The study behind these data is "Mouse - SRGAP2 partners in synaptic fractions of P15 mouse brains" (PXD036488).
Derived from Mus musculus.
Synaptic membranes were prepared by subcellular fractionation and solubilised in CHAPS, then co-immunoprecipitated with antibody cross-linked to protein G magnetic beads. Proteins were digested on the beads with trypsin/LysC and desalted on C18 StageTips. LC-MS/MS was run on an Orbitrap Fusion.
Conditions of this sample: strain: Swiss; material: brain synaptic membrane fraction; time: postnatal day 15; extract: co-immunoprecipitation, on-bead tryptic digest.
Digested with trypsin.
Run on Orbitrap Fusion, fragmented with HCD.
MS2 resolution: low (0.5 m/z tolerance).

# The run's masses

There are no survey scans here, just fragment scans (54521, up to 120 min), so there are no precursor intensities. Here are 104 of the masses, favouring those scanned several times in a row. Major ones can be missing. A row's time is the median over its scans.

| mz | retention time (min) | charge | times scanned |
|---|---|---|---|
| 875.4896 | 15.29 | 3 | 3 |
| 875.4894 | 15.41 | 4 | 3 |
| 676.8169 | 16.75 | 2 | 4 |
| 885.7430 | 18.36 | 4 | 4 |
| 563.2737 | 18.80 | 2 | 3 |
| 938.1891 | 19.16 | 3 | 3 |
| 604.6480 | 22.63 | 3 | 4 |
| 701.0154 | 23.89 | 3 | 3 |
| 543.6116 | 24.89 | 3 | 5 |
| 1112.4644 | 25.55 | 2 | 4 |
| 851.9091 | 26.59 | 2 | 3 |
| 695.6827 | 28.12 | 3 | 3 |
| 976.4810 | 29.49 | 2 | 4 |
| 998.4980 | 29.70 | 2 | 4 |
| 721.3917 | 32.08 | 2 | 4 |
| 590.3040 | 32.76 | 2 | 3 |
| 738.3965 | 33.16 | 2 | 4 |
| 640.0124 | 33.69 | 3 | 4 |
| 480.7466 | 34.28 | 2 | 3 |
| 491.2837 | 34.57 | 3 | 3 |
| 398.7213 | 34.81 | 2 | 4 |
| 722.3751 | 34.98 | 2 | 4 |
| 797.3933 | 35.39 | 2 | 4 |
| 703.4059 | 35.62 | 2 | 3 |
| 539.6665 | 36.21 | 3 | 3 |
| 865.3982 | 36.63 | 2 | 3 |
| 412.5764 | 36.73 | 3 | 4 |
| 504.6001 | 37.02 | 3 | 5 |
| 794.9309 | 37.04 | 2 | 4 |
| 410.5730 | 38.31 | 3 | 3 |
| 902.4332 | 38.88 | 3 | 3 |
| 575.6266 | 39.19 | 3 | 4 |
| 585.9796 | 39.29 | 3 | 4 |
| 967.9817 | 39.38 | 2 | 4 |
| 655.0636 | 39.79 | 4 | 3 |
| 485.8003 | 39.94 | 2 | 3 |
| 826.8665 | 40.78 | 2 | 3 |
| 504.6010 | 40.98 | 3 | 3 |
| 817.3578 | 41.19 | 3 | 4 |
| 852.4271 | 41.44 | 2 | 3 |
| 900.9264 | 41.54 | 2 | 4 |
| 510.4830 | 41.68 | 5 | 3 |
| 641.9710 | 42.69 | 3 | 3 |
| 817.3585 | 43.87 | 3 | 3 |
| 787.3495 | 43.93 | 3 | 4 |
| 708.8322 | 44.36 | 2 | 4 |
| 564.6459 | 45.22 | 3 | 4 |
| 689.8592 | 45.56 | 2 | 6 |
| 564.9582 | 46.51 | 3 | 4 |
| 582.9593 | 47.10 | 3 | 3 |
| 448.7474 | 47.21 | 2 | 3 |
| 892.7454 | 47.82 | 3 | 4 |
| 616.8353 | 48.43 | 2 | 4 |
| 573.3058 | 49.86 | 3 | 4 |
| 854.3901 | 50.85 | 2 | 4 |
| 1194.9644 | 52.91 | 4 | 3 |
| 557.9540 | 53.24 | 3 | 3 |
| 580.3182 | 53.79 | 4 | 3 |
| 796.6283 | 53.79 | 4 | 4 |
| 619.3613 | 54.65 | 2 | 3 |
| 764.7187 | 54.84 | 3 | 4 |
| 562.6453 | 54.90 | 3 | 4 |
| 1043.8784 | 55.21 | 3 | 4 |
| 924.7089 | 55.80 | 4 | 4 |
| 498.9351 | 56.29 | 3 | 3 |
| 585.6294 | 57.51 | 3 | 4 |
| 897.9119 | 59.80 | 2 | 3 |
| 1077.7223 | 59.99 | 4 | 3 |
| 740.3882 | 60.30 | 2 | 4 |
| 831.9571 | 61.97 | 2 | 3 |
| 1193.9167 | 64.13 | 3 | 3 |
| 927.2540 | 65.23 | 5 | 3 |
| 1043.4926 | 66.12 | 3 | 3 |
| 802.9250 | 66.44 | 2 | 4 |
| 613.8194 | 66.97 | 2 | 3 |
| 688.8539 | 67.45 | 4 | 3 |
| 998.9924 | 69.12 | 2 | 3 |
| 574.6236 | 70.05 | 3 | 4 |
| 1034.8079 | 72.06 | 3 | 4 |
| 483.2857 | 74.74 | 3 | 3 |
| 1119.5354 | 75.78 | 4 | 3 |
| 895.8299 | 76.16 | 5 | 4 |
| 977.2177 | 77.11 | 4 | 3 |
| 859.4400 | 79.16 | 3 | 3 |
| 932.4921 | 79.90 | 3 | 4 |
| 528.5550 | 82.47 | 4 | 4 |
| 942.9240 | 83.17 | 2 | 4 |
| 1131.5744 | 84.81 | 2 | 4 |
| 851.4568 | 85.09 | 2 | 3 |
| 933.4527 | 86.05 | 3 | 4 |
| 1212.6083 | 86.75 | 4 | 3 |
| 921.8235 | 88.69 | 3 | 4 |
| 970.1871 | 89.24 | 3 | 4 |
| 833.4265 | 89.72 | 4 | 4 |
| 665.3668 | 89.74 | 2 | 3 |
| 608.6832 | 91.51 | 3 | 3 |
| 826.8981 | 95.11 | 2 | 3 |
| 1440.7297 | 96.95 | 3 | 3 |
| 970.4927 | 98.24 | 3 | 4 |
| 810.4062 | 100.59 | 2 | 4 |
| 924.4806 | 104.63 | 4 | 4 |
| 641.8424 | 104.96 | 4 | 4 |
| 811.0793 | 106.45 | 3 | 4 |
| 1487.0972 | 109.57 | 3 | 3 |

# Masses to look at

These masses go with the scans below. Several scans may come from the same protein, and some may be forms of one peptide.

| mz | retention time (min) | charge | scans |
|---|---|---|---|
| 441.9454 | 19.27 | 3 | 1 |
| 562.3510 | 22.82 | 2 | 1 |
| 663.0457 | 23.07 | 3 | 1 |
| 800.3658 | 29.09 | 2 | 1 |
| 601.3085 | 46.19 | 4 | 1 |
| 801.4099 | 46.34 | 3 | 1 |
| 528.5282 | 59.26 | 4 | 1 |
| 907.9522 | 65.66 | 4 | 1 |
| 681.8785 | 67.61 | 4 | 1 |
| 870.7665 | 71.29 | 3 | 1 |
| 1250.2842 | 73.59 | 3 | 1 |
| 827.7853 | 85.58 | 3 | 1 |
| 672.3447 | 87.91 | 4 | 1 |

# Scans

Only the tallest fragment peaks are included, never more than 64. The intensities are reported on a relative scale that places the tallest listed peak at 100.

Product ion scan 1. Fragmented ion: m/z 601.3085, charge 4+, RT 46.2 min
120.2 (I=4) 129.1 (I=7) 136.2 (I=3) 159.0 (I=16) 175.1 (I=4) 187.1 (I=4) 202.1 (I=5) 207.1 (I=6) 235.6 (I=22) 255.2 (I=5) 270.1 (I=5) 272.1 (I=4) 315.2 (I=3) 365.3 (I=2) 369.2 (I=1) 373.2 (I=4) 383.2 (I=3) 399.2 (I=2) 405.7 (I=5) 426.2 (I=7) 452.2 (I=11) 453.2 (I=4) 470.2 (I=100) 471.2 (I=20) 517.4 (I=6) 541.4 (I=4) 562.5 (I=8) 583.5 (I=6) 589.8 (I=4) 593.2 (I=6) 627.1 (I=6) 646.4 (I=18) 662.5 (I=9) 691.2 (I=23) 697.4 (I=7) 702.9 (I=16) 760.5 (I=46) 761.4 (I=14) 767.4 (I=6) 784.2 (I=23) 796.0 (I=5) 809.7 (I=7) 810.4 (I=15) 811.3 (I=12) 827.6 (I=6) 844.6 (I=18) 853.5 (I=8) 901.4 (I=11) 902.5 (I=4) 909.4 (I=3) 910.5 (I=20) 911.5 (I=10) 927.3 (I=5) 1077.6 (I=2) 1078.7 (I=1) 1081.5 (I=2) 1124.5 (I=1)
Putative peptide: MSSHGKDPSPGPLIDVSNIPTPR - 0.99
From: Exocyst complex component 4 (Exoc4, O35382)
Fragment ions:
175.1: y1
272.1: y2
373.2: y3
187.1: y3++
470.2: y4
235.6: y4++
583.5: y5
697.4: y6
784.2: y7
927.3: b9
1081.5: b11
541.4: b11++
589.8: b12++
646.4: b13++
702.9: b14++
760.5: b15++
810.4: b16++
853.5: b17++
910.5: b18++
255.2: y2-NH3
452.2: y4-H2O
767.4: y7-NH3
909.4: b9-H2O
844.6: b17-H2O++
901.4: b18-H2O++
471.2: y4 13C

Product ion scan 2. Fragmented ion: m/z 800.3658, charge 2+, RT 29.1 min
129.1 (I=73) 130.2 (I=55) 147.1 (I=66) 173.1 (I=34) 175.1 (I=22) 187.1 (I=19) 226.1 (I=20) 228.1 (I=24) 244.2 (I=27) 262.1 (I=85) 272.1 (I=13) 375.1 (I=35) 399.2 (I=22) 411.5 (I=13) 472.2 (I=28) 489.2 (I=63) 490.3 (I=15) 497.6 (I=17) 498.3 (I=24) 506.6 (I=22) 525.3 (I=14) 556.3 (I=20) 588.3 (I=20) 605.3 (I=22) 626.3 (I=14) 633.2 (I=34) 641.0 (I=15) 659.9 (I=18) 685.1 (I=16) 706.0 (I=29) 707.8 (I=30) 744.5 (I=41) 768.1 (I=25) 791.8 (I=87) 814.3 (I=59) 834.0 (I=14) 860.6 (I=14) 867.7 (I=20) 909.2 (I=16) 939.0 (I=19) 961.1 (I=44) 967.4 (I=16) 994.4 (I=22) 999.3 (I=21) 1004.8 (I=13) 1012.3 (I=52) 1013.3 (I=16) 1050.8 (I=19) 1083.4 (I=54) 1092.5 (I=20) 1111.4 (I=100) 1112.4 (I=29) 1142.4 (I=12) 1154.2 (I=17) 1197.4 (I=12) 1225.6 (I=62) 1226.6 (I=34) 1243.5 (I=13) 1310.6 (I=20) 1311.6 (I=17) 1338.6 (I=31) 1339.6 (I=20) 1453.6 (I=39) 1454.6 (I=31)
Putative peptide: QEVAKDHGESQEDK - 0.98
From: U6 snRNA (guanine-N(2))-methyltransferase THUMPD2 (Thumpd2, Q9CZB3)
Fragment ions:
147.1: y1
262.1: y2
1243.5: y11
556.3: b5
994.4: b9
605.3: b11++
1338.6: b12
1453.6: b13
129.1: y1-H2O
244.2: y2-H2O
588.3: y5-H2O
1339.6: b12 13C
1454.6: b13 13C

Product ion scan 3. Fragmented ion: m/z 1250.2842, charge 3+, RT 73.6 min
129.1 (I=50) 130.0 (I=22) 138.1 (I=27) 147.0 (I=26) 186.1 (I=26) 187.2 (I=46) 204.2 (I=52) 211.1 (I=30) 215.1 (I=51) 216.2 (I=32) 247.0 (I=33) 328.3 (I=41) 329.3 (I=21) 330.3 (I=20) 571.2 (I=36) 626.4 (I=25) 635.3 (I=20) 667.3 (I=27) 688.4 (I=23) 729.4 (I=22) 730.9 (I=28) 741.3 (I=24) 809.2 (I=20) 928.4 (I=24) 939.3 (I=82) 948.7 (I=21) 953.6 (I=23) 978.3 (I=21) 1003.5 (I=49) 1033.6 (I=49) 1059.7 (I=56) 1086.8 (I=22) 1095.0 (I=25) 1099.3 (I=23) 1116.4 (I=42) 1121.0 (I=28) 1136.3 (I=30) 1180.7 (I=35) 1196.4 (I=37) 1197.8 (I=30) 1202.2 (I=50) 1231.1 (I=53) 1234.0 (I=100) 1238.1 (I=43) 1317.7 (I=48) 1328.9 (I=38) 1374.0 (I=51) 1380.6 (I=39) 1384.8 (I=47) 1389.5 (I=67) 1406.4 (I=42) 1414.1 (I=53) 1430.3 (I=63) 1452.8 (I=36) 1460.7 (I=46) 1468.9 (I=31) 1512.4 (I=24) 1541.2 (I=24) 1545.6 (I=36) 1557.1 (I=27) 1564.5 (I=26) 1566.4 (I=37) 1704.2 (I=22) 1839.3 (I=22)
Putative peptide: VFIEETGNLIETVDAPDSSATVPESDRATAAVGTGTK - 0.90
From: RNA polymerase II-associated protein 3 (Rpap3, Q9D706)
Fragment ions:
147.0: y1
1460.7: y15
730.9: y15++
953.6: y20++
1059.7: y22++
1095.0: y23++
1202.2: y25++
1374.0: y28++
1430.3: y29++
1566.4: y32++
247.0: b2
1003.5: b9
1116.4: b10
129.1: y1-H2O
1136.3: b22-H2O++
1086.8: b21-H2O++ or y23-NH3++

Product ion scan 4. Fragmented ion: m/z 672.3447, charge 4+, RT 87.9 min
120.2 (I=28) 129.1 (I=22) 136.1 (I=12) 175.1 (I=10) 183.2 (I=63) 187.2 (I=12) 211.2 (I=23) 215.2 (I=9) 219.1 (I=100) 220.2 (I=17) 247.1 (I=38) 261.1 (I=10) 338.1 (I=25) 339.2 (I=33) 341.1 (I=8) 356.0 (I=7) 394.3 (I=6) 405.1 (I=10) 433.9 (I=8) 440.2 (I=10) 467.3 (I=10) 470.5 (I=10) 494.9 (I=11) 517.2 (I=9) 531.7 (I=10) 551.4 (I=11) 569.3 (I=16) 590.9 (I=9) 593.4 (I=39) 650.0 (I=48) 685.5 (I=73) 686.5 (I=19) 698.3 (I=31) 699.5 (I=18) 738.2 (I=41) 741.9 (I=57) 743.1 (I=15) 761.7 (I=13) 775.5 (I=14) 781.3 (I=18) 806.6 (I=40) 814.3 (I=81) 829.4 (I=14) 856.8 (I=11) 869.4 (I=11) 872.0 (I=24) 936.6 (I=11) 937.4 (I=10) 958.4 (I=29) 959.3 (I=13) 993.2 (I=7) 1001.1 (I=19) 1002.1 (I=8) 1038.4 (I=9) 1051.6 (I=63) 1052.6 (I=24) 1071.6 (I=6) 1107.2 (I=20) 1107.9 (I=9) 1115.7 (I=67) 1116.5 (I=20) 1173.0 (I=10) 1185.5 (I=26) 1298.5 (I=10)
Putative peptide: FVPIQTEEMELAIFEKWKEYR - 0.99
From: Band 4.1-like protein 5 (Epb41l5, Q8BGS1)
Fragment ions:
175.1: y1
338.1: y2
467.3: y3
781.3: y5
1038.4: y7
1185.5: y8
593.4: y8++
1298.5: y9
650.0: y9++
685.5: y10++
741.9: y11++
806.6: y12++
872.0: y13++
936.6: y14++
1001.1: y15++
1051.6: y16++
1115.7: y17++
814.3: y19+++
247.1: b2
219.1: a2
120.2: F immonium
136.1: Y immonium

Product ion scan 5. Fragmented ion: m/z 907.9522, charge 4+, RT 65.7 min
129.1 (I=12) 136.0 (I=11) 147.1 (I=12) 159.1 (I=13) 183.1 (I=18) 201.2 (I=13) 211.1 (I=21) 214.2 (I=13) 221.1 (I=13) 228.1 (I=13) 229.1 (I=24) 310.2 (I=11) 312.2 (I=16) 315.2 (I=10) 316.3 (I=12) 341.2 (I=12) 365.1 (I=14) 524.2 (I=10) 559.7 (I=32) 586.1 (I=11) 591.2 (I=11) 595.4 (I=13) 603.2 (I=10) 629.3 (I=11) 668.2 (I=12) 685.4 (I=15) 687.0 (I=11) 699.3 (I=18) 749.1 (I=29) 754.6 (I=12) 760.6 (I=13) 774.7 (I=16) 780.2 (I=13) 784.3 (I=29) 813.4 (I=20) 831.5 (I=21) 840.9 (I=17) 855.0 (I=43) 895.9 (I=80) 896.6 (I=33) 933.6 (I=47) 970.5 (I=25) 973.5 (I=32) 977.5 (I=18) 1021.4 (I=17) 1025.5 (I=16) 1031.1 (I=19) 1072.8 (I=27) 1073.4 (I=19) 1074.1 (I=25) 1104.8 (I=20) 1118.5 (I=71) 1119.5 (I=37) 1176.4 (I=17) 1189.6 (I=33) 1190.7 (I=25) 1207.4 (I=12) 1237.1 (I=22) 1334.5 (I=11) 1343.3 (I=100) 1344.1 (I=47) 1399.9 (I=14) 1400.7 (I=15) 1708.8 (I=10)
Putative peptide: LDSSGGSVQLPDTNISIHVPEGHVAPGETQQISMK - 0.90
From: SH3 domain-binding protein 4 (Sh3bp4, Q921I6)
Fragment ions:
147.1: y1
365.1: y3
183.1: y3++
1021.4: y9
1118.5: y10
559.7: y10++
1189.6: y11
595.4: y11++
1708.8: y16
855.0: y16++
687.0: y19+++
1073.4: y20++
1237.1: y23++
1343.3: y25++
895.9: y25+++
1399.9: y26++
933.6: y26+++
229.1: b2
316.3: b3
831.5: b9
1074.1: b21++
129.1: y1-H2O
211.1: b2-H2O
685.4: b8-H2O
813.4: b9-H2O
201.2: a2
1119.5: y10 13C
1190.7: y11 13C

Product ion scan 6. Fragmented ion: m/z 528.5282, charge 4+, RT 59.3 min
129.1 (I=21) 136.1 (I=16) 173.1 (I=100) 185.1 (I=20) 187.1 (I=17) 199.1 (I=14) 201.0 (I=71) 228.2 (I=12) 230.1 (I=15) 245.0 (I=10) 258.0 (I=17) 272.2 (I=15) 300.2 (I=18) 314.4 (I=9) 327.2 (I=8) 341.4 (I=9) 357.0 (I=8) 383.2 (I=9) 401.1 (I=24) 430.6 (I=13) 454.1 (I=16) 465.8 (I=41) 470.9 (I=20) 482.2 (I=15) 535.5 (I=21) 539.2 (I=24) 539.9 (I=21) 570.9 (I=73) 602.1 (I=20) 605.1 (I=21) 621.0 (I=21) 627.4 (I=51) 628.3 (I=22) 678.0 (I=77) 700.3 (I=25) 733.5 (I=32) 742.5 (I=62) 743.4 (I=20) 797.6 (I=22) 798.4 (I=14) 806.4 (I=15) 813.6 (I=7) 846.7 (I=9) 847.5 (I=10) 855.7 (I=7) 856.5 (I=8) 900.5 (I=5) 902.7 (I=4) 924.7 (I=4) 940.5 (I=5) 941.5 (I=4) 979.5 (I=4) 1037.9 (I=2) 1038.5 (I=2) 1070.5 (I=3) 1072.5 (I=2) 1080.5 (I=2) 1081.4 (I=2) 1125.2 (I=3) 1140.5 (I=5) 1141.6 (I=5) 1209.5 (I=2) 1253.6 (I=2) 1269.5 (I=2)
Putative peptide: TVAEVQETLAEMIRQHQK - 0.99
From: Gem-associated protein 5 (Gemin5, Q8BX17)
Fragment ions:
940.5: y7
470.9: y7++
535.5: y8++
1140.5: y9
570.9: y9++
1253.6: y10
627.4: y10++
678.0: y11++
742.5: y12++
806.4: y13++
855.7: y14++
201.0: b2
272.2: b3
401.1: b4
258.0: y2-NH3
733.5: y12-H2O++
383.2: b4-H2O
482.2: b5-H2O
173.1: a2

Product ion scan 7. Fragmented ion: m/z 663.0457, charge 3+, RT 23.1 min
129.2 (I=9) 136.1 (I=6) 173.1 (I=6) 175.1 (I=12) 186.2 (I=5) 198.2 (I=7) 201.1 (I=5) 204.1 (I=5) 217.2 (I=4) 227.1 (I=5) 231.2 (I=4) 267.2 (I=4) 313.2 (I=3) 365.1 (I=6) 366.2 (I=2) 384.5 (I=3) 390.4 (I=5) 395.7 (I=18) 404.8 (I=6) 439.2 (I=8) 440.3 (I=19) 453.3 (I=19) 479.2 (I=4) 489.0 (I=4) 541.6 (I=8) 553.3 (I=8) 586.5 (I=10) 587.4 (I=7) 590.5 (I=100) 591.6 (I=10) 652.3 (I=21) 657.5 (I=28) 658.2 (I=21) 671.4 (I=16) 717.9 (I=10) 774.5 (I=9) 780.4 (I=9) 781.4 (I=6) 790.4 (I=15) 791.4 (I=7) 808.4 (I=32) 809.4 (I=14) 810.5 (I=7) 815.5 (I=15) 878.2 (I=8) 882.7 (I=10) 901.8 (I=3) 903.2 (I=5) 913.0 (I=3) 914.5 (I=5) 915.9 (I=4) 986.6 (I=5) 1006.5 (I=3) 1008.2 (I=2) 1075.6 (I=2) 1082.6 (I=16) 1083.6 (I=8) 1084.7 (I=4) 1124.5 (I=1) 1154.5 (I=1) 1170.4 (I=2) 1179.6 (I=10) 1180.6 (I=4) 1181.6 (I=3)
Putative peptide: SREVAKHPPAVYVLPPAR - 0.99
Fragment ions:
175.1: y1
440.3: y4
553.3: y5
652.3: y6
815.5: y7
914.5: y8
1082.6: y10
1179.6: y11
590.5: y11++
671.4: b6
808.4: b7
404.8: b7++
453.3: b8++
717.9: b13++
774.5: b14++
227.1: b2-NH3
790.4: b7-H2O
395.7: b7-H2O++
780.4: a7
136.1: Y immonium
809.4: b7 13C
1083.6: y10 13C
1180.6: y11 13C

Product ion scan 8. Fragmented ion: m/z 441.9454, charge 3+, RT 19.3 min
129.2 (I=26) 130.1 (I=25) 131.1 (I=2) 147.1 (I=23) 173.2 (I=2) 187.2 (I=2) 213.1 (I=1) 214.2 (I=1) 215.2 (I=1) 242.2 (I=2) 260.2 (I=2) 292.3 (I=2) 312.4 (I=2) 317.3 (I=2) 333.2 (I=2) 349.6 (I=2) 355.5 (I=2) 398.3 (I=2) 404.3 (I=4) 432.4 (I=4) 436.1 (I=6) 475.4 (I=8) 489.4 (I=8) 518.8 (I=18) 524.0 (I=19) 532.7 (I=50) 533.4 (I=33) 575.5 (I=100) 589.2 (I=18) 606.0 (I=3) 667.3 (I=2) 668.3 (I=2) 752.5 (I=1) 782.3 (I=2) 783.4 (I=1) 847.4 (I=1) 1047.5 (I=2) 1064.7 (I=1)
Putative peptide: IQRGPVRGISIK - 0.99
From: Small ribosomal subunit protein eS17 (Rps17, P63276)
Fragment ions:
147.1: y1
606.0: y11++
398.3: b3
489.4: b9++
532.7: b10++
589.2: b11++
129.2: y1-H2O
524.0: b10-H2O++
436.1: prec-H2O+++

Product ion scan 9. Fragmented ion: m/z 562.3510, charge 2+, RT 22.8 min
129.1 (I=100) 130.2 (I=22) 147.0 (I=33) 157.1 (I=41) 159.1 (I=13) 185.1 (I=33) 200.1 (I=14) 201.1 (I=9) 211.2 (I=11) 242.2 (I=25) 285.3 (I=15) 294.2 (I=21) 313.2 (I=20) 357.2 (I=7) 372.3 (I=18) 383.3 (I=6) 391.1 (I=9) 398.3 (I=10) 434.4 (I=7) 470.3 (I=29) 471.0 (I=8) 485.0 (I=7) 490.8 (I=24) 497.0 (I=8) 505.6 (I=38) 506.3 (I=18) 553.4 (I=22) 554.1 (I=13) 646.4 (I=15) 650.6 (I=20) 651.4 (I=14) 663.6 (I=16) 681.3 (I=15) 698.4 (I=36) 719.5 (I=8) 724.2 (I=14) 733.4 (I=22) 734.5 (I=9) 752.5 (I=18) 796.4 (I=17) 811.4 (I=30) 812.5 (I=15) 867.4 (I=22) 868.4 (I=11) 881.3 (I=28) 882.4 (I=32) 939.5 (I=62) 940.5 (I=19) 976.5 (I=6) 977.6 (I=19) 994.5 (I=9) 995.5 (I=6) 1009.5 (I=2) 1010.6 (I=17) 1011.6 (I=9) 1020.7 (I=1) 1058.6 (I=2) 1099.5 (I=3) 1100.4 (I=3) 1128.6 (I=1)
Putative peptide: LAGALGRLPQK - 0.99
From: 2-hydroxyacylsphingosine 1-beta-galactosyltransferase (Ugt8, Q64676)
Fragment ions:
147.0: y1
372.3: y3
698.4: y6
811.4: y7
882.4: y8
939.5: y9
470.3: y9++
1010.6: y10
505.6: y10++
185.1: b2
242.2: b3
313.2: b4
752.5: b8
977.6: b10
129.1: y1-H2O
157.1: a2
285.3: a4
553.4: prec-H2O++
812.5: y7 13C
940.5: y9 13C
1011.6: y10 13C

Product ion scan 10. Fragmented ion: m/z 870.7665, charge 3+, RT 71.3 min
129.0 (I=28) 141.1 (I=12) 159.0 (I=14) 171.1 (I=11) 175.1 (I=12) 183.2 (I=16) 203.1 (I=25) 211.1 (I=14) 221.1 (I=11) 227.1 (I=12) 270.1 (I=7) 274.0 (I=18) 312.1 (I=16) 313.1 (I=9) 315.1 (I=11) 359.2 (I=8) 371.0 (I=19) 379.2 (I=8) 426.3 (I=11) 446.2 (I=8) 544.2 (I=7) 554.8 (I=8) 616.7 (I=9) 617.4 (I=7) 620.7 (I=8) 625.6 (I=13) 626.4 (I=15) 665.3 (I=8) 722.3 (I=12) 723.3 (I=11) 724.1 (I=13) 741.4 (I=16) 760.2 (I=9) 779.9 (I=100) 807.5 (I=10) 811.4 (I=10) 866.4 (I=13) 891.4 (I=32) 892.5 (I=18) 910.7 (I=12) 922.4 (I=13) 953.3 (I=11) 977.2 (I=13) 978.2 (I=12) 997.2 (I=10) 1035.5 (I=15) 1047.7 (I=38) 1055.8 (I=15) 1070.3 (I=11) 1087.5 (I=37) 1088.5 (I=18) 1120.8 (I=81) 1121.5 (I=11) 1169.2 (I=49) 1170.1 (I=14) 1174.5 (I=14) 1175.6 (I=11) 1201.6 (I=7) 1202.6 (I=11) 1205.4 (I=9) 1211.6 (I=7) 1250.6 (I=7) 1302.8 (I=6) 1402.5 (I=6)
Putative peptide: SDAPPTSSFFTGLKSPVPEQFQSR - 0.90
From: SH3 domain-binding protein 4 (Sh3bp4, Q921I6)
Fragment ions:
175.1: y1
665.3: y5
891.4: y7
446.2: y7++
1087.5: y9
544.2: y9++
1174.5: y10
1302.8: y11
1120.8: y20++
1169.2: y21++
779.9: y21+++
203.1: b2
274.0: b3
371.0: b4
811.4: b16++
892.5: y7 13C
1088.5: y9 13C
1175.6: y10 13C

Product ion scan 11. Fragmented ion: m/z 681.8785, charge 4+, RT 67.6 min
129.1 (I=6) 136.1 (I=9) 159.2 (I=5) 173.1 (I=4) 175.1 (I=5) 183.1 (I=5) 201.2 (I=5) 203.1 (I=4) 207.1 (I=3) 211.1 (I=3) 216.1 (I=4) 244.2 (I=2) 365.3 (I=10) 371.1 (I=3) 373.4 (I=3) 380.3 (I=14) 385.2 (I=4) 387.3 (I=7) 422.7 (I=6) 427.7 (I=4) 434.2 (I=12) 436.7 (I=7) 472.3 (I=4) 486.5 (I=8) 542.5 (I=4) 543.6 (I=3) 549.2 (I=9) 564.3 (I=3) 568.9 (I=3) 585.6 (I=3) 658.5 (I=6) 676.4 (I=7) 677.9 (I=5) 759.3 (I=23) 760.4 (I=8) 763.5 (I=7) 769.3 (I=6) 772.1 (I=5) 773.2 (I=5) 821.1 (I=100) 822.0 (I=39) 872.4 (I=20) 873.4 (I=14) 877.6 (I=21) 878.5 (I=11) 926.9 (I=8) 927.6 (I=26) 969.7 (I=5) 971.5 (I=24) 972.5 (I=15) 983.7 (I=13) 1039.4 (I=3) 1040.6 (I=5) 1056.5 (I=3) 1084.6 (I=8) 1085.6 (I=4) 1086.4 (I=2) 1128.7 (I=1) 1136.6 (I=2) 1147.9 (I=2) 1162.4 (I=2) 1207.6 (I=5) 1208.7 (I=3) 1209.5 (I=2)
Putative peptide: AYSRPTPVVLPSSRIEVLPIDMGAR - 0.99
From: USP6 N-terminal-like protein (Usp6nl, Q80XC3)
Fragment ions:
175.1: y1
434.2: y4
549.2: y5
759.3: y7
380.3: y7++
821.1: y15++
387.3: b7++
1084.6: b10
983.7: b18++
207.1: a2
872.4: y8 or b8
877.6: y16++ or b16++
926.9: y17++ or b17++
971.5: y9 or b9
136.1: Y immonium
760.4: y7 13C
1085.6: b10 13C

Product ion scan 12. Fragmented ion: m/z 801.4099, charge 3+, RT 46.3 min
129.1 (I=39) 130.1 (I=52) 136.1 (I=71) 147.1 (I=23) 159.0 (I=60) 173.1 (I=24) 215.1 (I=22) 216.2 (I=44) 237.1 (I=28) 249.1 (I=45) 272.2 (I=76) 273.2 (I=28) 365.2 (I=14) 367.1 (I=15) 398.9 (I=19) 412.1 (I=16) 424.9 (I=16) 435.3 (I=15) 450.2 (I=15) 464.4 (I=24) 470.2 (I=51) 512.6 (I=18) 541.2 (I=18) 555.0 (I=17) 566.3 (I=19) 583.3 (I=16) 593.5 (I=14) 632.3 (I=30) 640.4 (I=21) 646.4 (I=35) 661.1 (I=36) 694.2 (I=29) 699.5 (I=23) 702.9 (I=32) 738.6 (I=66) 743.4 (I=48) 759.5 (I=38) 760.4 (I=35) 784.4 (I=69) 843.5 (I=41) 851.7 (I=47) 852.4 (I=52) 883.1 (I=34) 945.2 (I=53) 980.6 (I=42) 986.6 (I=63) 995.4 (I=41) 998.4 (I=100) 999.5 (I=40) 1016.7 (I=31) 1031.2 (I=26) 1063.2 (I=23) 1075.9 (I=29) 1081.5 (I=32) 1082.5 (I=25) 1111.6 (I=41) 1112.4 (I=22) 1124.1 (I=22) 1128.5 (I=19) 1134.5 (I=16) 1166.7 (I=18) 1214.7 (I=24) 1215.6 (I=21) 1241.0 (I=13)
Same neutral mass as scan 1, at another charge and at about the same time. The peaks in common include scan 1's b11, b11++, b13++, b14++, y2, y4, y5 and y7.
Putative peptide: MSSHGKDPSPGPLIDVSNIPTPR - 0.99
From: Exocyst complex component 4 (Exoc4, O35382)
Fragment ions:
272.2: y2
470.2: y4
583.3: y5
784.4: y7
998.4: y9
1111.6: y10
661.1: y12++
738.6: y14++
980.6: y19++
464.4: b9++
512.6: b10++
1081.5: b11
541.2: b11++
646.4: b13++
702.9: b14++
566.3: y5-NH3
743.4: b7 or b22+++
999.5: y9 13C
1082.5: b11 13C
1112.4: y10 13C

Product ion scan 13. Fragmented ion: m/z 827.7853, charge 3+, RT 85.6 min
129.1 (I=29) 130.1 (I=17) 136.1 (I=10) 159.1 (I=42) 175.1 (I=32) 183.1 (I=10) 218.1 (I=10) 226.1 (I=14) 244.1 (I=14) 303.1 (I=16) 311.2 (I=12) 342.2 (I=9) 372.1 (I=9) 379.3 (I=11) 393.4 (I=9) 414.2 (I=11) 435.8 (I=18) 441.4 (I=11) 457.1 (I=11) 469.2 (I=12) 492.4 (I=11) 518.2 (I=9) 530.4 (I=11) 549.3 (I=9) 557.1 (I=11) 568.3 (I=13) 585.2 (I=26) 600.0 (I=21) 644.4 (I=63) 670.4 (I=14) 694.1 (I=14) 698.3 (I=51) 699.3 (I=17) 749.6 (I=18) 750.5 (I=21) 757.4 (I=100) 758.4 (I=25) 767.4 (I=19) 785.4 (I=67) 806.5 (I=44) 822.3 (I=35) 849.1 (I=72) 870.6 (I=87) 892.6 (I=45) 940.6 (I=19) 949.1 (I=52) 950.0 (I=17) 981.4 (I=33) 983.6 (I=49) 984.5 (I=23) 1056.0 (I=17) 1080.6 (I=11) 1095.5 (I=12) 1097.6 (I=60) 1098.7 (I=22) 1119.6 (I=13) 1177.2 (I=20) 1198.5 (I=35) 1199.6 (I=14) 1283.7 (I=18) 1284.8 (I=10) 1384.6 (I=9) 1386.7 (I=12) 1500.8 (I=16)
Putative peptide: EILSDINGIM[+15.9949]KPGLNAILGPTGGGK - 0.85
From: Broad substrate specificity ATP-binding cassette transporter ABCG2 (Abcg2, Q7TMS5)
Fragment ions:
870.6: y10
435.8: y10++
1097.6: y12
549.3: y12++
849.1: y18++
785.4: b7
393.4: b7++
1384.6: b13
749.6: b14++
806.5: b15++
983.6: b19++
129.1: y1-H2O
244.1: y3-NH3
1080.6: y12-NH3
767.4: b7-H2O
1098.7: y12 13C

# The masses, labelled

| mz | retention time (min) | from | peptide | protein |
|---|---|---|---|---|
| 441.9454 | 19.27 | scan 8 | IQRGPVRGISIK | Rps17 |
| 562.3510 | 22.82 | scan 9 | LAGALGRLPQK | Ugt8 |
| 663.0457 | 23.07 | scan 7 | SREVAKHPPAVYVLPPAR | - |
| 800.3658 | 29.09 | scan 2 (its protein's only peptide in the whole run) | QEVAKDHGESQEDK | Thumpd2 (rests on one peptide) |
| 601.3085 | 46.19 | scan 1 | MSSHGKDPSPGPLIDVSNIPTPR | Exoc4 |
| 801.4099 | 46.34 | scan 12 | MSSHGKDPSPGPLIDVSNIPTPR | Exoc4 |
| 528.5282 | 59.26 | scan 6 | TVAEVQETLAEMIRQHQK | Gemin5 |
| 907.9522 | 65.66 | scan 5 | LDSSGGSVQLPDTNISIHVPEGHVAPGETQQISMK | Sh3bp4 |
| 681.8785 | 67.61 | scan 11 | AYSRPTPVVLPSSRIEVLPIDMGAR | Usp6nl |
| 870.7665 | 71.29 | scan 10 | SDAPPTSSFFTGLKSPVPEQFQSR | Sh3bp4 |
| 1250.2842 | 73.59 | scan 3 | VFIEETGNLIETVDAPDSSATVPESDRATAAVGTGTK | Rpap3 |
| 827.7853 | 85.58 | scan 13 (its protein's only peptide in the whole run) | EILSDINGIM[+15.9949]KPGLNAILGPTGGGK | Abcg2 (rests on one peptide) |
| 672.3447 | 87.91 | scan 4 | FVPIQTEEMELAIFEKWKEYR | Epb41l5 |

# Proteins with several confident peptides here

- Scans 5 and 10: 2 peptides of SH3 domain-binding protein 4 (Sh3bp4, Q921I6). These scans cover residues 256-279 and 322-356 of its 962 residues.